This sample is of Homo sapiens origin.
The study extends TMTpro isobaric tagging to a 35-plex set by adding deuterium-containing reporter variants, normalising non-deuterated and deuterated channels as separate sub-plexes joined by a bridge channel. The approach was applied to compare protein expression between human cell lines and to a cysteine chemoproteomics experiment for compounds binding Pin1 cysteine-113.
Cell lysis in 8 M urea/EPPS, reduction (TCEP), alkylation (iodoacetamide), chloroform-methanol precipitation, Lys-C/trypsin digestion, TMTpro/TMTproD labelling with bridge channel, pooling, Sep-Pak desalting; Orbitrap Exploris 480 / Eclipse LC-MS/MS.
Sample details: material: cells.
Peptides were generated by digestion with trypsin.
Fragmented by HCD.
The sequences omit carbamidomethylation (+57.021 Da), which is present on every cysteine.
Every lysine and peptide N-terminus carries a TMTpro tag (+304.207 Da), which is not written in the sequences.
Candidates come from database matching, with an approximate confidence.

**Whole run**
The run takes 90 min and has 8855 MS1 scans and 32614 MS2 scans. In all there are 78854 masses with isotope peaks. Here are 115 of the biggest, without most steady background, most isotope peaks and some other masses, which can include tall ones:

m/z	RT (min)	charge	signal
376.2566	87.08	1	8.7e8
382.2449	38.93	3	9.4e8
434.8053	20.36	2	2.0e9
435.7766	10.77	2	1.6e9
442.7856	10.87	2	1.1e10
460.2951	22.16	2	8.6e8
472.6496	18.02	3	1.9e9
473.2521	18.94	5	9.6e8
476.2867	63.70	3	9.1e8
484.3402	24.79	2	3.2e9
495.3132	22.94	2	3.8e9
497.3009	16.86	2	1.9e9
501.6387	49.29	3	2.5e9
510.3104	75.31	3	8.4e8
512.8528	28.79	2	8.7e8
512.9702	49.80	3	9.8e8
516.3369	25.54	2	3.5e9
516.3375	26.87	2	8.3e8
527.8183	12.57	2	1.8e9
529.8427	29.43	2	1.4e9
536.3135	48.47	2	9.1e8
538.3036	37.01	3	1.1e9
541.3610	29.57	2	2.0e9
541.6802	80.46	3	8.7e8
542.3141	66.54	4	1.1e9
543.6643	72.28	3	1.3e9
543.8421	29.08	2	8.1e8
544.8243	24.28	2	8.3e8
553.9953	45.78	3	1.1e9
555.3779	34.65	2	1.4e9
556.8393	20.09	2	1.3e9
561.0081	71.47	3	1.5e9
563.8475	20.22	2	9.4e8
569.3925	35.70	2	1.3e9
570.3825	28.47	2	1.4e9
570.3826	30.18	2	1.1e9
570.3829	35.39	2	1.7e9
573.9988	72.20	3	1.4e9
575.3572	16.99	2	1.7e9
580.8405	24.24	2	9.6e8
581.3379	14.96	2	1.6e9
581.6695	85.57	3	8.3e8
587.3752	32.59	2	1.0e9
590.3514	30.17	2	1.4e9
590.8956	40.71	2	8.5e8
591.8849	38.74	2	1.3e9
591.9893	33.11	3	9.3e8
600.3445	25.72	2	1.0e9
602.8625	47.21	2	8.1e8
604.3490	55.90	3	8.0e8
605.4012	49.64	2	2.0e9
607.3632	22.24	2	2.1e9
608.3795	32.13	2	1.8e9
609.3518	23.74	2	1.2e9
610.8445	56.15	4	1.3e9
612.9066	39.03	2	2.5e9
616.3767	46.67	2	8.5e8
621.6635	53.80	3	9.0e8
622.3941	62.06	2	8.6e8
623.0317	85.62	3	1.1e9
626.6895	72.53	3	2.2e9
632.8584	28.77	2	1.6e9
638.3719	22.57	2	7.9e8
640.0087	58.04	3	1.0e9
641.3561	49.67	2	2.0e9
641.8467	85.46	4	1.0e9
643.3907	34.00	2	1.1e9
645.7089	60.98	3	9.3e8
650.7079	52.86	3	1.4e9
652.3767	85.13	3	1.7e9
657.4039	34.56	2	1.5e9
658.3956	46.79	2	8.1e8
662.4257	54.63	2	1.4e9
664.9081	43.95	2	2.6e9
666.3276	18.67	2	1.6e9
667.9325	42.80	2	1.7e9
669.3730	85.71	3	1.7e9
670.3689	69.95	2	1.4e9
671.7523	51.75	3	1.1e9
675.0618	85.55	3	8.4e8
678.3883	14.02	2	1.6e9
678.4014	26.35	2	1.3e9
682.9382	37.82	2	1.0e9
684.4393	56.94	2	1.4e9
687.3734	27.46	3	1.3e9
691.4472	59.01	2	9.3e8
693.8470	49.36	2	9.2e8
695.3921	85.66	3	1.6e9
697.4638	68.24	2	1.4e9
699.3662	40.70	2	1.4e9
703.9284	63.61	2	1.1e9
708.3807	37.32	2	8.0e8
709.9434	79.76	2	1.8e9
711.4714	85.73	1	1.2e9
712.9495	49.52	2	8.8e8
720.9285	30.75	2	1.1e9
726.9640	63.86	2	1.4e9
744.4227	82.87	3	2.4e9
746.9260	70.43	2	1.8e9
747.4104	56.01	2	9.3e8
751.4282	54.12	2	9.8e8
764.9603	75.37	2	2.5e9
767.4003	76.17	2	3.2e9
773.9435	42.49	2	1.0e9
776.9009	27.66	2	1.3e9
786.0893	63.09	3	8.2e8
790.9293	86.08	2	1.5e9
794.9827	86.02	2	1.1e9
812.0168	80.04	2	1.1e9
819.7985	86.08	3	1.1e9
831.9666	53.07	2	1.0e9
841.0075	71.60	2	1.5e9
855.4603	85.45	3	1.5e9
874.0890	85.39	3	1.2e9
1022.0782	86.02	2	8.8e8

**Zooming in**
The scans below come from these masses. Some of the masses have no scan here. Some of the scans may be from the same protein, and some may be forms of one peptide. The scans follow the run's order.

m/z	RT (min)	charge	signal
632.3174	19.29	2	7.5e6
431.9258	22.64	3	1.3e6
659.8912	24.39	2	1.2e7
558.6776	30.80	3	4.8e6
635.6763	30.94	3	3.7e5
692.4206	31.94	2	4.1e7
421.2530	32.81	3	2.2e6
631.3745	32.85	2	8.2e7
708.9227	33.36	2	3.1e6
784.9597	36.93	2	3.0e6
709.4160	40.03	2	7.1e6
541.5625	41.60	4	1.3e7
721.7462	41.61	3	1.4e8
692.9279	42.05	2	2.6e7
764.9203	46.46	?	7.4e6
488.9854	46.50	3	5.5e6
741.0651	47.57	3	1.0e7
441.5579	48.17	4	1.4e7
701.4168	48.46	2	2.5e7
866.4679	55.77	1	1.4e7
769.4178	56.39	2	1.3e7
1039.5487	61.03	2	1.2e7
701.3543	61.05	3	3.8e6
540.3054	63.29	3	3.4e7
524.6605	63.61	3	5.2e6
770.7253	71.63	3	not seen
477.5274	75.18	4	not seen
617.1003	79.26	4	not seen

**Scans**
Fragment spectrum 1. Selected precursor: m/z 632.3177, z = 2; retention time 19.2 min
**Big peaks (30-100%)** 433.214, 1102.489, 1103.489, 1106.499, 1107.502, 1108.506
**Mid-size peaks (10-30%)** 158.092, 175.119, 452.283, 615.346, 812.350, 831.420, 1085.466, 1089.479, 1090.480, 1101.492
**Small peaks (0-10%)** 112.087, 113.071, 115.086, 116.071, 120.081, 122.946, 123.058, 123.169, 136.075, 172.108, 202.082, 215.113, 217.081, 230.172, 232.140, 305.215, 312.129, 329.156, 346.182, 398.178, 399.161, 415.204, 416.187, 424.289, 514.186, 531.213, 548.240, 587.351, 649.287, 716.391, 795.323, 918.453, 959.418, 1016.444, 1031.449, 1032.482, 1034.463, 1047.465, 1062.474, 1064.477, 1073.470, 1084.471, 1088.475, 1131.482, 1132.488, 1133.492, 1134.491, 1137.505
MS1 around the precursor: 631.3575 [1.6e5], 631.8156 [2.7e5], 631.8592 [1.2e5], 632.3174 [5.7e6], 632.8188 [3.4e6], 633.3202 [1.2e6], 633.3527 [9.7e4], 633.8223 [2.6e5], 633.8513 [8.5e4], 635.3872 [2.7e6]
Sequence: FYTDSNGR
Assignment confidence: confident
Ion assignments: y1 175.119; y2 232.140; y3 346.182; y4 433.214; y5 548.240; y6 649.287; y7 812.350; b1 452.283; b2 615.346; b3 716.391; b4 831.420; b5 918.453; y1-NH3 158.092; y2-NH3 215.113; y3-NH3 329.156; y4-H2O 415.204; y4-NH3 416.187; y5-NH3 531.213; y7-NH3 795.323; a1 424.289; a2 587.351; SN internal 202.082; TD internal 217.081; imm. R-NH3 112.087; imm. F 120.081; imm. Y 136.075; intact tag 305.215

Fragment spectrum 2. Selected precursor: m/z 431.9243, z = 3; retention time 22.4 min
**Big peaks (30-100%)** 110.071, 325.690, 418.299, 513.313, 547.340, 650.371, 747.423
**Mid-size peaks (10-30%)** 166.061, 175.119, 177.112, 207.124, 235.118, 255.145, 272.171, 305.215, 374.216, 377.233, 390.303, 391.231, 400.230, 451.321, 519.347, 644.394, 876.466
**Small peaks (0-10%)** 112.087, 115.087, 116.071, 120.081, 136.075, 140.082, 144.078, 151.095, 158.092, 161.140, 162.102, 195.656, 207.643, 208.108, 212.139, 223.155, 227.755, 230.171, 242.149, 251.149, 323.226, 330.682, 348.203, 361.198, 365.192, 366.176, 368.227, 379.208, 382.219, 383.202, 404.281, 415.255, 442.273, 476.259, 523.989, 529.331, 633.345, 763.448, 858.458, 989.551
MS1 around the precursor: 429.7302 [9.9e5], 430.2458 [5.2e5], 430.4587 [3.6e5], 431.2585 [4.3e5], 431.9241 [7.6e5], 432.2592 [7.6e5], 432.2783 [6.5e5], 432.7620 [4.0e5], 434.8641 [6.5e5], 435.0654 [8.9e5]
Sequence: LEPHLQPR
Assignment confidence: confident
Ion assignments: y1 175.119; y2 272.171; y3 400.230; y4 513.313; y5 650.371; y5 2+ 325.690; y6 747.423; y6 2+ 374.216; y7 876.466; b1 418.299; b2 547.340; b3 644.394; b4 2+ 391.231; y1-NH3 158.092; y2-NH3 255.145; y3-H2O 382.219; y3-NH3 383.202; y5-NH3 633.345; y7-H2O 858.458; b2-H2O 529.331; b4-H2O 763.448; a1 390.303; a2 519.347; PH-CO internal 207.124; HL-CO internal 223.155; PH internal 235.118; LQ internal 242.149; HL internal 251.149; PHL internal 348.203; HLQ internal 379.208; PHLQ internal 476.259; imm. H 110.071; imm. R-NH3 112.087; intact tag 305.215

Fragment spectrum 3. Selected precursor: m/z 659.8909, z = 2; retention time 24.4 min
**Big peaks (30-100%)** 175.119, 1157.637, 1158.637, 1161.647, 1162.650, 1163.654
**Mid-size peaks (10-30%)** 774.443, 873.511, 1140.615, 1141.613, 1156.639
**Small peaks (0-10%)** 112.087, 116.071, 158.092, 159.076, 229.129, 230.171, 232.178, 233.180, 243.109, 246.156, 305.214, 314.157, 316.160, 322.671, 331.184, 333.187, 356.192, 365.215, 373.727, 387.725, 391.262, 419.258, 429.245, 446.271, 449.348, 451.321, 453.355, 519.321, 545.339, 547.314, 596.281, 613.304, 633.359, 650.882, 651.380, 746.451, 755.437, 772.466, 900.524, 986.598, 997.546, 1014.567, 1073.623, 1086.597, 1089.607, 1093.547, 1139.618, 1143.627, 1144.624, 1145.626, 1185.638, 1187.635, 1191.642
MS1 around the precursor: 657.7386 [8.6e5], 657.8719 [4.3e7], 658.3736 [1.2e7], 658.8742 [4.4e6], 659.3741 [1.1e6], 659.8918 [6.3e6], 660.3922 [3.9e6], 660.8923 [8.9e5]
Sequence: NQNIVLSAR
Assignment confidence: confident
Ion assignments: y1 175.119; y2 246.156; y3 333.187; y4 446.271; y5 545.339; y7 772.466; y8 900.524; b1 419.258; b2 547.314; b4 774.443; b5 873.511; b6 986.598; b7 1073.623; y1-NH3 158.092; y2-NH3 229.129; y3-NH3 316.160; y4-NH3 429.245; y7-NH3 755.437; a1 391.262; a2 519.321; a3 633.359; a4 746.451; precursor-H2O 2+ 650.882; precursor-NH3 2+ 651.380; QNI internal 356.192; imm. R-NH3 112.087; intact tag 305.214

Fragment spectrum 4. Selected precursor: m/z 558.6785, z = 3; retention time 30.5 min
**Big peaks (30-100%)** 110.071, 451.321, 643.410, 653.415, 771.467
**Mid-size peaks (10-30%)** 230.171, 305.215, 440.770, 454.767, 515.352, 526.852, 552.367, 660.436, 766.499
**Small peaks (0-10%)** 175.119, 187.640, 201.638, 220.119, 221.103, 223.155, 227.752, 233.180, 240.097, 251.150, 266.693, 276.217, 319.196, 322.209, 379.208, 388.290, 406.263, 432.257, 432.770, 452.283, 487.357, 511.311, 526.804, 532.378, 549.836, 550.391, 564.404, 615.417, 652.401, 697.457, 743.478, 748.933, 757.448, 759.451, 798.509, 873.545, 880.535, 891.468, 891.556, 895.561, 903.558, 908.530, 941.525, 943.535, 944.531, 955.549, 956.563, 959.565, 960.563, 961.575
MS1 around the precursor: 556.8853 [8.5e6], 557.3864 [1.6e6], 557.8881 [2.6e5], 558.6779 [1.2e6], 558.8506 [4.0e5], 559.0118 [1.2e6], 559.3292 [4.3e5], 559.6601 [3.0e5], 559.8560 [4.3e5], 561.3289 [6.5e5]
Sequence: PLQQHLTTK
Assignment confidence: confident
Ion assignments: y1 451.321; y2 552.367; y3 653.415; y4 766.499; y5 903.558; y5 2+ 452.283; b2 515.352; b3 643.410; b4 771.467; b5 908.530; b5 2+ 454.767; b6 2+ 511.311; a2 487.357; a3 615.417; a4 743.478; a5 880.535; HL-CO internal 223.155; HL internal 251.150; QHL internal 379.208; imm. H 110.071; intact tag 305.215

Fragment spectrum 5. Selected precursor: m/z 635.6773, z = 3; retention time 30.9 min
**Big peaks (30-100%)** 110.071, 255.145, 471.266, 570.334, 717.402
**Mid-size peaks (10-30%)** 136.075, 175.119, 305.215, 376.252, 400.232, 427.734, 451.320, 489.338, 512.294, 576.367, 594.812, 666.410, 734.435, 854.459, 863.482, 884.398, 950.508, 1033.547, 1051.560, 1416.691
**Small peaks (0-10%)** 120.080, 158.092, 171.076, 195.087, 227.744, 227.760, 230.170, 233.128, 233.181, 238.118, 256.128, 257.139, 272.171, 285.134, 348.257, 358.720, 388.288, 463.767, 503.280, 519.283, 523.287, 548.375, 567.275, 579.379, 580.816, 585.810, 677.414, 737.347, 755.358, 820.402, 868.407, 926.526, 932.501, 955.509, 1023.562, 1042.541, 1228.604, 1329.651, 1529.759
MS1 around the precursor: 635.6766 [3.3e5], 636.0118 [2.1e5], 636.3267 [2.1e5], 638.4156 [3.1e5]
Sequence: AISTGESTHFVAGAPR
Assignment confidence: confident
Ion assignments: y1 175.119; y2 272.171; y4 400.232; y5 471.266; y6 570.334; y7 717.402; y8 854.459; y8 2+ 427.734; y9 955.509; y10 1042.541; y12 1228.604; y13 1329.651; y14 1416.691; y15 1529.759; b1 376.252; b2 489.338; b3 576.367; b4 677.414; b5 734.435; b6 863.482; b7 950.508; b8 1051.560; b9 2+ 594.812; y1-NH3 158.092; y2-NH3 255.145; b7-H2O 932.501; b8-H2O 1033.547; b9-H2O 2+ 585.810; a1 348.257; a3 548.375; a8 1023.562; HF-CO internal 257.139; HF internal 285.134; imm. H 110.071; imm. F 120.080; intact tag 305.215

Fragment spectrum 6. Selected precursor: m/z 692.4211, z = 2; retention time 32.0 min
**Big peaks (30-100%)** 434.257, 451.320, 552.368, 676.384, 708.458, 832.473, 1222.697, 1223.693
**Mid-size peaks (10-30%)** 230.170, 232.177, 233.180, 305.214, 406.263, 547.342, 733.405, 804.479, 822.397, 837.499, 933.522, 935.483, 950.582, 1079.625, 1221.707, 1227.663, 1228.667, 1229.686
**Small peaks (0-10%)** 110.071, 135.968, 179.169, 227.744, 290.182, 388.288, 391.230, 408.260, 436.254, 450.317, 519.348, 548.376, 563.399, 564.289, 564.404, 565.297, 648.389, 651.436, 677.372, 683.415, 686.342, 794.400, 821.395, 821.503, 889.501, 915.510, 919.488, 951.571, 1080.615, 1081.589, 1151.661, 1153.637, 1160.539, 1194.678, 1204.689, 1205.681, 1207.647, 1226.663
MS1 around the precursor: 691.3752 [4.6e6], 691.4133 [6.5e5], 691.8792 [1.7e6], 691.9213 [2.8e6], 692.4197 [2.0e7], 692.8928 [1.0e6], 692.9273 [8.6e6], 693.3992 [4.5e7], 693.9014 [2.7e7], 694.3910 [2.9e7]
Sequence: EIEGVTK
Assignment confidence: confident
Ion assignments: y1 451.320; y2 552.368; y3 651.436; y4 708.458; y5 837.499; y6 950.582; b1 434.257; b2 547.342; b3 676.384; b4 733.405; b5 832.473; b6 933.522; b6-H2O 915.510; a1 406.263; a2 519.348; a3 648.389; a5 804.479; precursor-H2O 2+ 683.415; intact tag 305.214

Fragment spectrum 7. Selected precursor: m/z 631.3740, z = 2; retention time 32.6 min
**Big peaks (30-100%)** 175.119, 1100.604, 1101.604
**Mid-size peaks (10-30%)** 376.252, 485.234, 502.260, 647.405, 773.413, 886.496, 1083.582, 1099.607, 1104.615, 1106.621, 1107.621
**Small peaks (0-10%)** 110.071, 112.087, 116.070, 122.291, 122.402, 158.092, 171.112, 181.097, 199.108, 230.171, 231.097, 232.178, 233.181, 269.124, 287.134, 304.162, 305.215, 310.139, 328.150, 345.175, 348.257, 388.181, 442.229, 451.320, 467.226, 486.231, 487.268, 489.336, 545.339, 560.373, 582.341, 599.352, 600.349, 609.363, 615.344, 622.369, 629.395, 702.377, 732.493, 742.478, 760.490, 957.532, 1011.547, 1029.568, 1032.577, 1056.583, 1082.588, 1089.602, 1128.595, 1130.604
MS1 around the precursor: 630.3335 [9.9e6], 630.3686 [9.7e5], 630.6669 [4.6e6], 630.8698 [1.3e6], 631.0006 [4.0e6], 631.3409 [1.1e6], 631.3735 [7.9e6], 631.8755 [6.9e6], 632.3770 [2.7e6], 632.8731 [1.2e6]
Sequence: AIASIPTER
Assignment confidence: confident
Ion assignments: y1 175.119; y2 304.162; y4 502.260; y5 615.344; y6 702.377; y7 773.413; y8 886.496; b1 376.252; b2 489.336; b3 560.373; b4 647.405; b5 760.490; y1-NH3 158.092; y2-NH3 287.134; y3-NH3 388.181; y4-NH3 485.234; b4-H2O 629.395; b5-H2O 742.478; a1 348.257; a5 732.493; precursor-H2O 2+ 622.369; PTE-H2O internal 310.139; PTE internal 328.150; imm. R-NH3 112.087; intact tag 305.215

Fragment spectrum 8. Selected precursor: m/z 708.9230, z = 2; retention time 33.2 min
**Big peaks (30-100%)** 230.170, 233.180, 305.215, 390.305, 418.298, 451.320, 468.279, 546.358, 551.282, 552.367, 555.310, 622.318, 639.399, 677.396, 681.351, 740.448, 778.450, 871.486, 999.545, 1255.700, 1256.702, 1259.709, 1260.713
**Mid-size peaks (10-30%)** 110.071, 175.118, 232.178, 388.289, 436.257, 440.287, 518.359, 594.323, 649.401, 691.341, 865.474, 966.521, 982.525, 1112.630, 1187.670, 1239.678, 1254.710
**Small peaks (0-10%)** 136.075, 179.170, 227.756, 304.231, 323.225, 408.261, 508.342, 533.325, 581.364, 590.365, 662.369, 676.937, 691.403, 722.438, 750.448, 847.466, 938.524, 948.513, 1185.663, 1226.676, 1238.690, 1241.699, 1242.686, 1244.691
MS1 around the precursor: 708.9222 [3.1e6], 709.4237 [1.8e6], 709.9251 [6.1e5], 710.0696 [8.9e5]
Sequence: LQMTSTK
Assignment confidence: confident
Ion assignments: y1 451.320; y2 552.367; y3 639.399; y4 740.448; y5 871.486; y6 999.545; b1 418.298; b2 546.358; b3 677.396; b4 778.450; b5 865.474; b6 966.521; y4-H2O 722.438; y6-NH3 982.525; b5-H2O 847.466; b6-H2O 948.513; a1 390.305; a2 518.359; a3 649.401; a4 750.448; a6 938.524; intact tag 305.215

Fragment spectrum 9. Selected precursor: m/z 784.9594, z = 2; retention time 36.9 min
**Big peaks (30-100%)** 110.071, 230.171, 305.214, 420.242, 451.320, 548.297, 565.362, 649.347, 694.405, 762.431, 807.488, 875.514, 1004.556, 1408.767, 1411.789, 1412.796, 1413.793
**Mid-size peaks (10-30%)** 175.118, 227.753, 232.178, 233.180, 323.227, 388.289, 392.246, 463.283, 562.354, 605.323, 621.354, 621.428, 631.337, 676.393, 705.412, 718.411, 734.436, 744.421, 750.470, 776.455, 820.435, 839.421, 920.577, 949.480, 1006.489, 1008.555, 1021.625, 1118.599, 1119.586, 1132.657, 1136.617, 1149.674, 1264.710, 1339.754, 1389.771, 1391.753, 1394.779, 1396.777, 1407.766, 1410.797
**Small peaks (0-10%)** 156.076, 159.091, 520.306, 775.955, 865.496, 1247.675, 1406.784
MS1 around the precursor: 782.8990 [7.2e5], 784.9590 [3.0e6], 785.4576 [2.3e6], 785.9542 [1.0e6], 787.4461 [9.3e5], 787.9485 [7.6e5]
Sequence: DQTILENK
Assignment confidence: confident
Ion assignments: y1 451.320; y2 565.362; y3 694.405; y4 807.488; y5 920.577; y6 1021.625; y7 1149.674; b1 420.242; b2 548.297; b3 649.347; b4 762.431; b5 875.514; b6 1004.556; b7 1118.599; y3-H2O 676.393; y7-NH3 1132.657; b3-H2O 631.337; b4-H2O 744.421; a1 392.246; a2 520.306; a3 621.354; a4 734.436; precursor-H2O 2+ 775.955; intact tag 305.214

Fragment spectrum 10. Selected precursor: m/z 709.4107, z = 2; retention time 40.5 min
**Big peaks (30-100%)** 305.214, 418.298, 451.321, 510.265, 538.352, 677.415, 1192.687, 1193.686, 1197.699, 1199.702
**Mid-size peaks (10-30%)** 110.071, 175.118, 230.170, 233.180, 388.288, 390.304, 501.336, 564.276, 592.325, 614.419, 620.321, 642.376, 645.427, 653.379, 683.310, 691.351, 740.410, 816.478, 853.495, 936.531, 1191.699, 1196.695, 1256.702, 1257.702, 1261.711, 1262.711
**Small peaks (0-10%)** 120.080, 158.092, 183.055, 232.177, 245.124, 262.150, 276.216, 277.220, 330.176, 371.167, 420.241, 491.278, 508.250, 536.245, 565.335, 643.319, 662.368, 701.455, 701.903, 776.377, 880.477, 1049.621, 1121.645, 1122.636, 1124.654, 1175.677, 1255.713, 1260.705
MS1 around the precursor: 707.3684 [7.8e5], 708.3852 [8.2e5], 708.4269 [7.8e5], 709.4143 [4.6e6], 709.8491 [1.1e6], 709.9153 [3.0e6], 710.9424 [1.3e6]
Sequence: LM[+15.9949]LSDSK
Assignment confidence: fairly confident
Ion assignments: y1 451.321; y2 538.352; y3 653.379; y4 740.410; y5 853.495; b1 418.298; b2 565.335; b5 880.477; y6-CH4SO 936.531; b2-CH4SO 501.336; b3-CH4SO 614.419; b4-CH4SO 701.455; b5-CH4SO 816.478; a1 390.304; precursor-CH4SO 2+ 677.415; intact tag 305.214

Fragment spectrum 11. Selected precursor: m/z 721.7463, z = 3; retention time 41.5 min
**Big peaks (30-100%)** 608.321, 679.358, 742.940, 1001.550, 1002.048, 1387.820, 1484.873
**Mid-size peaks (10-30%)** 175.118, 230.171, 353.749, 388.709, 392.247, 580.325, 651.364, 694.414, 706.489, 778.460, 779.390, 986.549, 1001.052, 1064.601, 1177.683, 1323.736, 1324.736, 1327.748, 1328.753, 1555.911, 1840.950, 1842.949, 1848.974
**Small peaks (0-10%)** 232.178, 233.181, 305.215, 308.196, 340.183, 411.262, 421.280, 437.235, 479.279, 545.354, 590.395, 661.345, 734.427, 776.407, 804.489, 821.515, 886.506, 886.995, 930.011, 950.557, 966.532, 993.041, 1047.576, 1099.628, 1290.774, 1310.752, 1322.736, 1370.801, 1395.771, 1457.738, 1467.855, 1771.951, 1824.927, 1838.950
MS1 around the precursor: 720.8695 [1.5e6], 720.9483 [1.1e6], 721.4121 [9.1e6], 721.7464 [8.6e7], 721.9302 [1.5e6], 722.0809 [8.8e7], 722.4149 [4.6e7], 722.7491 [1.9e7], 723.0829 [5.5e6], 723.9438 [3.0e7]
Sequence: SSEAPPLINEDVKR
Assignment confidence: confident
Ion assignments: y1 175.118; y3 706.489; y3 2+ 353.749; y4 821.515; y4 2+ 411.262; y5 950.557; y6 1064.601; y7 1177.683; y8 1290.774; y9 1387.820; y9 2+ 694.414; y10 1484.873; y10 2+ 742.940; y11 1555.911; y11 2+ 778.460; b1 392.247; b2 479.279; b3 608.321; b4 679.358; b5 776.407; b7 986.549; b8 1099.628; b11 1457.738; y2-NH3 590.395; y4-NH3 804.489; y6-NH3 1047.576; y9-NH3 1370.801; y10-NH3 1467.855; y10-NH3 2+ 734.427; b4-H2O 661.345; a3 580.325; a4 651.364; PPL internal 308.196; PPLI internal 421.280; intact tag 305.215

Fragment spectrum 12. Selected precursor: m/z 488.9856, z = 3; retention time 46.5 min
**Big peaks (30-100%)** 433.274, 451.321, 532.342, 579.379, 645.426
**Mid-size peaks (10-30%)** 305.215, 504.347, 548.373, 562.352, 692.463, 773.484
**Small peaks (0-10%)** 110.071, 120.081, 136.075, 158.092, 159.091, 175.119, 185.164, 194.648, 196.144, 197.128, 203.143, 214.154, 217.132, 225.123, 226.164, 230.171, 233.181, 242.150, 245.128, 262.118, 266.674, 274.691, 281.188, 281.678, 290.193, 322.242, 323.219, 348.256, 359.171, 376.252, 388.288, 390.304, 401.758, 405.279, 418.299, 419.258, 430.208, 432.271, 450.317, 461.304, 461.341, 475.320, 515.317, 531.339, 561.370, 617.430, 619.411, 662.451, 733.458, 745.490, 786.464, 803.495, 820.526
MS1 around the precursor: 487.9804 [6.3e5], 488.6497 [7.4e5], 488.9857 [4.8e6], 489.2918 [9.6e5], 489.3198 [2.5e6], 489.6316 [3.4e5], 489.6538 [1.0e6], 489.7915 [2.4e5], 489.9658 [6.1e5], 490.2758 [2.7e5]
Sequence: QVLQIQK
Assignment confidence: confident
Ion assignments: y1 451.321; y1 2+ 226.164; y2 579.379; y2 2+ 290.193; y3 692.463; y4 820.526; b1 433.274; b2 532.342; b3 645.426; b4 773.484; y2-H2O 561.370; y2-NH3 562.352; y2-NH3 2+ 281.678; y4-NH3 803.495; b2-NH3 515.317; a1 405.279; a2 504.347; a3 617.430; a4 745.490; LQ-CO internal 214.154; LQ internal 242.150; intact tag 305.215

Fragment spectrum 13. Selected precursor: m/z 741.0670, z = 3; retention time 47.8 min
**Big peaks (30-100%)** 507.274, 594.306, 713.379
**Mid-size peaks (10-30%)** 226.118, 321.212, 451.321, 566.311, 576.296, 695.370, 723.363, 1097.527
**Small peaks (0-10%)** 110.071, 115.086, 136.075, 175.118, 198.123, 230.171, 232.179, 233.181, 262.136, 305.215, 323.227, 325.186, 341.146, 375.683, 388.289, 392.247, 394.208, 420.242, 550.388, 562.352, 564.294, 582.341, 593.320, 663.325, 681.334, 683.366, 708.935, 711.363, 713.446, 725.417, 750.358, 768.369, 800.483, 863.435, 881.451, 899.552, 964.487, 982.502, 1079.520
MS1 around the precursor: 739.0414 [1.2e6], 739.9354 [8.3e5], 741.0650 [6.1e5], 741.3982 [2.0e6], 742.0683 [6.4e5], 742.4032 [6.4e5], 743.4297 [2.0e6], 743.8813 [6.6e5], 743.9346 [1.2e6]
Sequence: DSSSSLTDPQVSYVK
Assignment confidence: confident
Ion assignments: y1 451.321; y2 550.388; y3 713.446; y4 800.483; y5 899.552; b1 420.242; b2 507.274; b3 594.306; b4 681.334; b5 768.369; b6 881.451; b7 982.502; b8 1097.527; b3-H2O 576.296; b4-H2O 663.325; b5-H2O 750.358; b6-H2O 863.435; b7-H2O 964.487; b8-H2O 1079.520; a1 392.247; a3 566.311; PQ-CO internal 198.123; PQ internal 226.118; PQV internal 325.186; DPQ internal 341.146; imm. Y 136.075; intact tag 305.215

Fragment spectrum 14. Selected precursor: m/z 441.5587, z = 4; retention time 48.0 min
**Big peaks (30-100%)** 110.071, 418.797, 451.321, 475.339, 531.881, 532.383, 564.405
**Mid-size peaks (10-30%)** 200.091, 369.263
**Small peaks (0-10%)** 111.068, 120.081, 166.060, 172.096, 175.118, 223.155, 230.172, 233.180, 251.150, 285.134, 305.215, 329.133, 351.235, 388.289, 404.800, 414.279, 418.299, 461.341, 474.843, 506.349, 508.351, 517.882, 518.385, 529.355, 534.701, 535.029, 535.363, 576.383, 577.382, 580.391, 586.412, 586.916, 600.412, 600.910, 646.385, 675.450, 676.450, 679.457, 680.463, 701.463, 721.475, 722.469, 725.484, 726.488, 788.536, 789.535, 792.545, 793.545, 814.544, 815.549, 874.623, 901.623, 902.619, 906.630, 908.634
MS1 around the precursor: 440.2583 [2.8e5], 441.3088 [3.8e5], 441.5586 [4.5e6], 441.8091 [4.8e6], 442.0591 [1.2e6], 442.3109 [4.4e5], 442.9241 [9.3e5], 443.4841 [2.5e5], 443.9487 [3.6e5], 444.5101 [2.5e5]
Sequence: LVKLHIK
Assignment confidence: fairly confident
Ion assignments: y1 451.321; y2 564.405; y3 701.463; y3 2+ 351.235; y4 814.544; b1 418.299; b3 2+ 475.339; b4 2+ 531.881; b5 2+ 600.412; LH-CO internal 223.155; LH internal 251.150; VK internal 532.383; imm. H 110.071; intact tag 305.215; b5 2+ isotope 600.910

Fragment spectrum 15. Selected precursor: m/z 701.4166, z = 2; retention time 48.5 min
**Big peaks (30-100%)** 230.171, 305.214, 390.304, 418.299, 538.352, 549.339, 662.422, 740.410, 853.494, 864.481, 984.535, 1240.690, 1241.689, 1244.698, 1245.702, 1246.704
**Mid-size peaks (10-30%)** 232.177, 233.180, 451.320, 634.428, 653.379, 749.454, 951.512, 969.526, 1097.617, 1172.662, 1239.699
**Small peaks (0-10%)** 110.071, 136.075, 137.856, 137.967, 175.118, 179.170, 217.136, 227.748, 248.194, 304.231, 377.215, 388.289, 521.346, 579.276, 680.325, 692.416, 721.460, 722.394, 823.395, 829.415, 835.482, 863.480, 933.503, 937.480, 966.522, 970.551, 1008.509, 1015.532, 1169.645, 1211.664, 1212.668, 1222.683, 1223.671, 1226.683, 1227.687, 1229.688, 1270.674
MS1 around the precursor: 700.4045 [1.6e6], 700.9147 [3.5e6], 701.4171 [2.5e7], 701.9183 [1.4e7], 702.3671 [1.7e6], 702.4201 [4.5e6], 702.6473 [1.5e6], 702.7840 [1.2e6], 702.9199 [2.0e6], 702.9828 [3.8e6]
Relative to scan 10, the neutral mass is about 15.99 Da lighter. Recurring here: scan 10's b1, y1, y2, y3, y4 and y5. Moved by the same mass: scan 10's b2 to 549.339, b5 to 864.481.
Sequence: LMLSDSK
Assignment confidence: confident
Ion assignments: y1 451.320; y2 538.352; y3 653.379; y4 740.410; y5 853.494; y6 984.535; b1 418.299; b2 549.339; b3 662.422; b4 749.454; b5 864.481; b6 951.512; y4-H2O 722.394; y5-H2O 835.482; y6-H2O 966.522; b6-H2O 933.503; a1 390.304; a2 521.346; a3 634.428; a4 721.460; precursor-H2O 2+ 692.416; intact tag 305.214

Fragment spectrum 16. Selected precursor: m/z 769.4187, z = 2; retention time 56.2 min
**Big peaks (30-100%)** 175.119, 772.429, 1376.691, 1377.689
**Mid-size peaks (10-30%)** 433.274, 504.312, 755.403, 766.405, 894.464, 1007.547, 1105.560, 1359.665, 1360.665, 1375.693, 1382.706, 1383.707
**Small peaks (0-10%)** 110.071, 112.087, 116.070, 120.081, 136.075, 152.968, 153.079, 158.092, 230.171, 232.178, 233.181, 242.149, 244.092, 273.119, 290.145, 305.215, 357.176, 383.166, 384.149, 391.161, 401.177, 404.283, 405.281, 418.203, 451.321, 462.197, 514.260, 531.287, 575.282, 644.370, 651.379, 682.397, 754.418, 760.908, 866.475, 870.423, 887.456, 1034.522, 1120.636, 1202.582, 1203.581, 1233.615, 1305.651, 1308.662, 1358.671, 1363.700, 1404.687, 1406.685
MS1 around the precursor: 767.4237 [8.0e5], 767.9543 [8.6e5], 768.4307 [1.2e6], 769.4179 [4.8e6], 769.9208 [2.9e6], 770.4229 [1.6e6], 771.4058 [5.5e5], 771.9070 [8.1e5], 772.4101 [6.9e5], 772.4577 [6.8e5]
Sequence: QAFDQILQDR
Assignment confidence: confident
Ion assignments: y1 175.119; y2 290.145; y3 418.203; y4 531.287; y5 644.370; y6 772.429; y7 887.456; y8 1034.522; y9 1105.560; b1 433.274; b2 504.312; b3 651.379; b4 766.405; b5 894.464; b6 1007.547; b7 1120.636; b9 1363.700; y1-NH3 158.092; y2-NH3 273.119; y3-NH3 401.177; y4-NH3 514.260; y6-H2O 754.418; y6-NH3 755.403; y7-NH3 870.423; a1 405.281; precursor-NH3 2+ 760.908; QI internal 242.149; DQ internal 244.092; DQI internal 357.176; FDQ internal 391.161; AFDQ internal 462.197; imm. R-NH3 112.087; imm. F 120.081; intact tag 305.215

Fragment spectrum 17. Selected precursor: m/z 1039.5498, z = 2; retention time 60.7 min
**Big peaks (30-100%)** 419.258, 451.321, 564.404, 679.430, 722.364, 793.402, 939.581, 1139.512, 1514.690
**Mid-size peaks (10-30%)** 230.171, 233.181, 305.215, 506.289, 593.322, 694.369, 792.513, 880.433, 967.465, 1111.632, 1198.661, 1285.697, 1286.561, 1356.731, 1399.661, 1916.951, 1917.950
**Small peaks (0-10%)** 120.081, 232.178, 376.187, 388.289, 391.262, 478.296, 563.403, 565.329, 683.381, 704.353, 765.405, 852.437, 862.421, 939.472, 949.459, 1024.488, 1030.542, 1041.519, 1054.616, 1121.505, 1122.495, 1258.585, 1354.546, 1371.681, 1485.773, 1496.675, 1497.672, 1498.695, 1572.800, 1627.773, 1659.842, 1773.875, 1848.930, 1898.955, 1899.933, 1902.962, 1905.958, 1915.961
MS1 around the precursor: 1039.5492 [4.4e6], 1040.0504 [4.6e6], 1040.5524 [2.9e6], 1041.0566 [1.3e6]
Sequence: NSSEASSGDFLDLK
Assignment confidence: confident
Ion assignments: y1 451.321; y2 564.404; y3 679.430; y4 792.513; y5 939.581; y6 1054.616; y7 1111.632; y8 1198.661; y9 1285.697; y10 1356.731; y11 1485.773; y12 1572.800; y13 1659.842; b1 419.258; b2 506.289; b3 593.322; b4 722.364; b5 793.402; b6 880.433; b7 967.465; b8 1024.488; b9 1139.512; b11 1399.661; b12 1514.690; b13 1627.773; b4-H2O 704.353; b6-H2O 862.421; b7-H2O 949.459; b9-H2O 1121.505; b9-NH3 1122.495; b12-H2O 1496.675; b12-NH3 1497.672; a1 391.262; a2 478.296; a3 565.329; a4 694.369; a5 765.405; a6 852.437; a7 939.472; precursor-H2O 2+ 1030.542; DFL internal 376.187; imm. F 120.081; intact tag 305.215

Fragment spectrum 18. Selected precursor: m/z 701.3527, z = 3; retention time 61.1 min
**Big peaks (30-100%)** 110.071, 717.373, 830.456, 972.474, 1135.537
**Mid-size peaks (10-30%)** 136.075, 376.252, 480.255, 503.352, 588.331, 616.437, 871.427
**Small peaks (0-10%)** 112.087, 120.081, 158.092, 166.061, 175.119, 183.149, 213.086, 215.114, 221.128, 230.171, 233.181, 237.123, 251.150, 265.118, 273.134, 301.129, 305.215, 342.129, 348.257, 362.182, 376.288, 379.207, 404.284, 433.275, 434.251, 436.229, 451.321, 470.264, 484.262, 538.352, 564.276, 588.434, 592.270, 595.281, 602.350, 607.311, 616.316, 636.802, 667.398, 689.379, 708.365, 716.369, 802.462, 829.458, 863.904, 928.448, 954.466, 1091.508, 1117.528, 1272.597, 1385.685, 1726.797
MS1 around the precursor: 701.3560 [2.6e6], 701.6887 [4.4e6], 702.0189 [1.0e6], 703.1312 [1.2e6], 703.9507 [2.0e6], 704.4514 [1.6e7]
Sequence: APDELHYTYLDTFGR
Assignment confidence: confident
Ion assignments: y1 175.119; y3 379.207; y4 480.255; y5 595.281; y6 708.365; y7 871.427; y8 972.474; y9 1135.537; y10 1272.597; y10 2+ 636.802; y11 1385.685; y14 1726.797; y14 2+ 863.904; b1 376.252; b3 588.331; b4 717.373; b5 830.456; b6 2+ 484.262; b8 2+ 616.316; y1-NH3 158.092; y2-NH3 215.114; y3-NH3 362.182; y8-H2O 954.466; y9-H2O 1117.528; b8-H2O 2+ 607.311; a1 348.257; a4 689.379; a5 802.462; PD internal 213.086; YT-CO internal 237.123; LH internal 251.150; YT internal 265.118; HY-CO internal 273.134; HY internal 301.129; PDE internal 342.129; PDELH internal 592.270; imm. H 110.071; imm. R-NH3 112.087; imm. F 120.081; imm. Y 136.075; intact tag 305.215

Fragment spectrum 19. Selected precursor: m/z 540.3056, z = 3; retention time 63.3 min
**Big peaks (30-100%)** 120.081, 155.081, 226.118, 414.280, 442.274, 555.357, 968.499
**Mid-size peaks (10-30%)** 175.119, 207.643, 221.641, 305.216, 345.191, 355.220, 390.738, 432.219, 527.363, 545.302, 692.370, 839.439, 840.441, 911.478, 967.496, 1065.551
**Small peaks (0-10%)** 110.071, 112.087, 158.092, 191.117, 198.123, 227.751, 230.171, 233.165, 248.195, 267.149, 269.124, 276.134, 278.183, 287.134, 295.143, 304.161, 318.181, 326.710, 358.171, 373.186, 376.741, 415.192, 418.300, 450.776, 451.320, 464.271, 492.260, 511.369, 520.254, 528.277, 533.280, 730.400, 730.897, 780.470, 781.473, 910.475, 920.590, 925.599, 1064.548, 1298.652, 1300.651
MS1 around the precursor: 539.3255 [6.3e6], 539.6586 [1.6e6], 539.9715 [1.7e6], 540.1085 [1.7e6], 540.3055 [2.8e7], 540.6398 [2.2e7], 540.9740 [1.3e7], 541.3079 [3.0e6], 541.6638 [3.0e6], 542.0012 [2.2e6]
Sequence: HLPGAFFLGAER
Assignment confidence: confident
Ion assignments: y1 175.119; y2 304.161; y4 432.219; y5 545.302; y6 692.370; y7 839.439; y8 910.475; y9 967.496; y10 1064.548; b1 442.274; b1 2+ 221.641; b2 555.357; b2 2+ 278.183; b3 2+ 326.710; b4 2+ 355.220; b5 780.470; b5 2+ 390.738; b6 2+ 464.271; y1-NH3 158.092; y2-NH3 287.134; y3-NH3 358.171; y4-NH3 415.192; y5-NH3 528.277; a1 414.280; a2 527.363; PG internal 155.081; PGA internal 226.118; FF-CO internal 267.149; GAF internal 276.134; FF internal 295.143; FLG internal 318.181; PGAF internal 373.186; PGAFF internal 520.254; imm. H 110.071; imm. R-NH3 112.087; imm. F 120.081; intact tag 305.216

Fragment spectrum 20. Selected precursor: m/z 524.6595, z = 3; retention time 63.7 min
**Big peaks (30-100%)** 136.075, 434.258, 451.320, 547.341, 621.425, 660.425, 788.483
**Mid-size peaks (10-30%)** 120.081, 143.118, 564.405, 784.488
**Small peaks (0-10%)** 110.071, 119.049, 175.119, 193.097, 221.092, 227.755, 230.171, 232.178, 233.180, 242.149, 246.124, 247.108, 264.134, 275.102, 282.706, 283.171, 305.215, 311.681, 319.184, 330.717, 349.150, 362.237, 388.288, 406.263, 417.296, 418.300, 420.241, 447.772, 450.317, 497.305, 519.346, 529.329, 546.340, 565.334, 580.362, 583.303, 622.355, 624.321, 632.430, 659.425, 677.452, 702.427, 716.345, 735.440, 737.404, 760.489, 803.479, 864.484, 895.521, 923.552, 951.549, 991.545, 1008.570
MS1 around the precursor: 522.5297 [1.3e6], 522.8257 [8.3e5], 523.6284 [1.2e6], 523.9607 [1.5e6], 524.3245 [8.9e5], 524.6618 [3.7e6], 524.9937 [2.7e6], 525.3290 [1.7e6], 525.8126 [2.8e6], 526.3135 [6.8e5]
Sequence: ELLQYGLK
Assignment confidence: confident
Ion assignments: y1 451.320; y2 564.405; y2 2+ 282.706; y3 621.425; y4 784.488; b1 434.258; b2 547.341; b3 660.425; b4 788.483; b5 951.549; b6 1008.570; y5-NH3 895.521; b2-H2O 529.329; b6-NH3 991.545; a1 406.263; a2 519.346; a3 632.430; a4 760.489; a5 923.552; YG-CO internal 193.097; YG internal 221.092; LQ internal 242.149; QYG internal 349.150; imm. Y 136.075; intact tag 305.215

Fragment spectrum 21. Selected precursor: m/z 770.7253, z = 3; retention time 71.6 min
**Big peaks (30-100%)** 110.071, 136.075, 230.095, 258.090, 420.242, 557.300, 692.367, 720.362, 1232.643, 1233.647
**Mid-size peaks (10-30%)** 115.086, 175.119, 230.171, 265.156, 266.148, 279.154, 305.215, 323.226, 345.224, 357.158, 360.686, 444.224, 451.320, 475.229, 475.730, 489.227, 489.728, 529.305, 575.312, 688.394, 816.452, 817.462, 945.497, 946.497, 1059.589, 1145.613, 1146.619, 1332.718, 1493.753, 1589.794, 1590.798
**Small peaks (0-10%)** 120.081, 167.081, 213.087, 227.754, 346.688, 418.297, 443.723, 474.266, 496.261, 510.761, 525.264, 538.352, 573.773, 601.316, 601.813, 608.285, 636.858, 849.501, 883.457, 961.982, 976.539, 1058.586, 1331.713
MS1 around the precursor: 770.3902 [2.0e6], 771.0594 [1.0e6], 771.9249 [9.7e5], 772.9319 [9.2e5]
Sequence: DHYPCVSSLEQLTELGR with an M+2 precursor
Assignment confidence: confident
Ion assignments: y1 175.119; y3 345.224; y4 474.266; y5 575.312; y6 688.394; y7 816.452; y8 945.497; y9 1058.586; y10 1145.613; y11 1232.643; y12 1331.713; b1 420.242; b2 557.300; b2 2+ 279.154; b3 720.362; b3 2+ 360.686; b5 2+ 489.227; a2 529.305; a3 692.367; PC-CO internal 230.095; PC internal 258.090; PCV internal 357.158; imm. H 110.071; imm. Y 136.075; intact tag 305.215; b5 2+ isotope 489.728; y7 isotope 817.462; y8 isotope 946.497; y9 isotope 1059.589; y10 isotope 1146.619; y11 isotope 1233.647; y12 isotope 1332.718

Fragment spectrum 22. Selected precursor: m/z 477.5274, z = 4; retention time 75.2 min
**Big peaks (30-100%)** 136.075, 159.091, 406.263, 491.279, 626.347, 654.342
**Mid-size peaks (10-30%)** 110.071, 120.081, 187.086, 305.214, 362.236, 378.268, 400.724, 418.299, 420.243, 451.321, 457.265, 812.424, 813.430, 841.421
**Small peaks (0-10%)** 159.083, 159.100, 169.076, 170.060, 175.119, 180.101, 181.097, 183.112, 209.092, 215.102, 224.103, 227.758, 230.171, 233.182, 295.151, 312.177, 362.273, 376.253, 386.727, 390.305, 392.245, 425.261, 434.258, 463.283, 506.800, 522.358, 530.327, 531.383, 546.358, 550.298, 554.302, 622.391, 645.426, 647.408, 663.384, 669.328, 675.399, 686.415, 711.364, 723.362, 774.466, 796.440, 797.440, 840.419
Sequence: MNLHLVLIDELHR
Assignment confidence: confident
Ion assignments: y1 175.119; y2 312.177; y3 425.261; y4 554.302; y5 669.328; y12 3+ 491.279; b2 550.298; b3 663.384; b4 2+ 400.724; b5 2+ 457.265; b6 2+ 506.800; y2-NH3 295.151; imm. H 110.071; intact tag 305.214

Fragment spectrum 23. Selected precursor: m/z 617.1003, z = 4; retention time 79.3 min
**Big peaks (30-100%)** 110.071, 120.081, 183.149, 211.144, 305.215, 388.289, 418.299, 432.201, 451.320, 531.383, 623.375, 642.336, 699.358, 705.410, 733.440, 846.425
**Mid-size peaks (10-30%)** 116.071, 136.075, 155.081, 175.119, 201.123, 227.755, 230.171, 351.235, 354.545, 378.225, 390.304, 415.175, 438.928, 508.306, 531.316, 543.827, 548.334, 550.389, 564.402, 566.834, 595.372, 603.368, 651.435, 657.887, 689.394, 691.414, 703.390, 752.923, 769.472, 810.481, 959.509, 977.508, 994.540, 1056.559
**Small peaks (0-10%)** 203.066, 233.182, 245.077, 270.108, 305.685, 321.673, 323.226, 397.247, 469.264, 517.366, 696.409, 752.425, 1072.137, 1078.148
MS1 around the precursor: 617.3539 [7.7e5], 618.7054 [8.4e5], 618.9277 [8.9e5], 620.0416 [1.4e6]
Sequence: ILSDEDKPLFGPLPCR
Assignment confidence: confident
Ion assignments: y1 175.119; y3 432.201; y5 642.336; y5 2+ 321.673; y6 699.358; y7 846.425; y8 959.509; y9 1056.559; b1 418.299; b2 531.383; b4 733.440; b6 977.508; b7 2+ 705.410; b9 2+ 810.481; y3-NH3 415.175; b7-H2O 2+ 696.409; a1 390.304; GP internal 155.081; PL-CO internal 183.149; LS internal 201.123; SD internal 203.066; PL internal 211.144; DE internal 245.077; DK internal 548.334; imm. F 120.081; intact tag 305.215

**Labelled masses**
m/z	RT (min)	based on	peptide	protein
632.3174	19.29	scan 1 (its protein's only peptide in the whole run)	FYTDSNGR	MAN2B1 (rests on one peptide)
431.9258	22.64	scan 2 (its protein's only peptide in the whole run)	LEPHLQPR	IL17RA (rests on one peptide)
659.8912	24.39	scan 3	NQNIVLSAR	NBAS
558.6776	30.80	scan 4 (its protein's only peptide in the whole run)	PLQQHLTTK	QSER1 (rests on one peptide)
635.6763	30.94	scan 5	AISTGESTHFVAGAPR	ITGA2
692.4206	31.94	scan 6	EIEGVTK	EXOC4
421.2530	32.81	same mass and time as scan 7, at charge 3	AIASIPTER	ITGA2
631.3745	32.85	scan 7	AIASIPTER	ITGA2
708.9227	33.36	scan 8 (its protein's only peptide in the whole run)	LQMTSTK	ANKRD54 (rests on one peptide)
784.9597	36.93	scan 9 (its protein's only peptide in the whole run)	DQTILENK	CCDC14 (rests on one peptide)
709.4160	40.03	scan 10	LM[+15.9949]LSDSK	UBR2
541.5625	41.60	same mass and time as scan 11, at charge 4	SSEAPPLINEDVKR	RPN1
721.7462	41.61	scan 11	SSEAPPLINEDVKR	RPN1
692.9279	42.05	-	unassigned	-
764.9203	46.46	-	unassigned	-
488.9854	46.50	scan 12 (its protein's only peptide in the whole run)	QVLQIQK	GTPBP8 (rests on one peptide)
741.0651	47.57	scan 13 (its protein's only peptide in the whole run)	DSSSSLTDPQVSYVK	FARP2 (rests on one peptide)
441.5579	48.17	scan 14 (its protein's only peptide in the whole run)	LVKLHIK	GALNT3 (rests on one peptide)
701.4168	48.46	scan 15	LMLSDSK	UBR2
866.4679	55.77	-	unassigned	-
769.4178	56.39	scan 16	QAFDQILQDR	ITGA2
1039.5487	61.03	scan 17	NSSEASSGDFLDLK	JPT1
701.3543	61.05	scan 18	APDELHYTYLDTFGR	RPN1
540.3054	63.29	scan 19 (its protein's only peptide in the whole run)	HLPGAFFLGAER	ZCCHC3 (rests on one peptide)
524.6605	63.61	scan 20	ELLQYGLK	NBAS
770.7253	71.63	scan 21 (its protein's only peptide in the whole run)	DHYPCVSSLEQLTELGR with an M+2 precursor	CKAP2 (rests on one peptide)
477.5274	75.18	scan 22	MNLHLVLIDELHR	EXOC4
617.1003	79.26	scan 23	ILSDEDKPLFGPLPCR	UBR2

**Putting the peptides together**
- Scans 3 and 20: 2 peptides of NBAS subunit of NRZ tethering complex (NBAS, A2RRP1). These scans cover residues 601-608 and 722-730 of its 2371 residues.
- Scans 5, 7 and 16: 3 peptides of Integrin alpha-2 (ITGA2, P17301). These scans cover residues 331-339, 422-431 and 443-458 of its 1181 residues.
- Scans 6 and 22: 2 peptides of Exocyst complex component 4 (EXOC4, Q96A65). These scans cover residues 186-198 and 547-553 of its 974 residues.
- Scans 10, 15 and 23: 2 peptides of E3 ubiquitin-protein ligase UBR2 (UBR2, Q8IWV8). These scans cover residues 355-361 and 1346-1361 of its 1755 residues.
- Scans 11 and 18: 2 peptides of Dolichyl-diphosphooligosaccharide--protein glycosyltransferase subunit 1 (RPN1, P04843). These scans cover residues 25-38 and 392-406 of its 607 residues.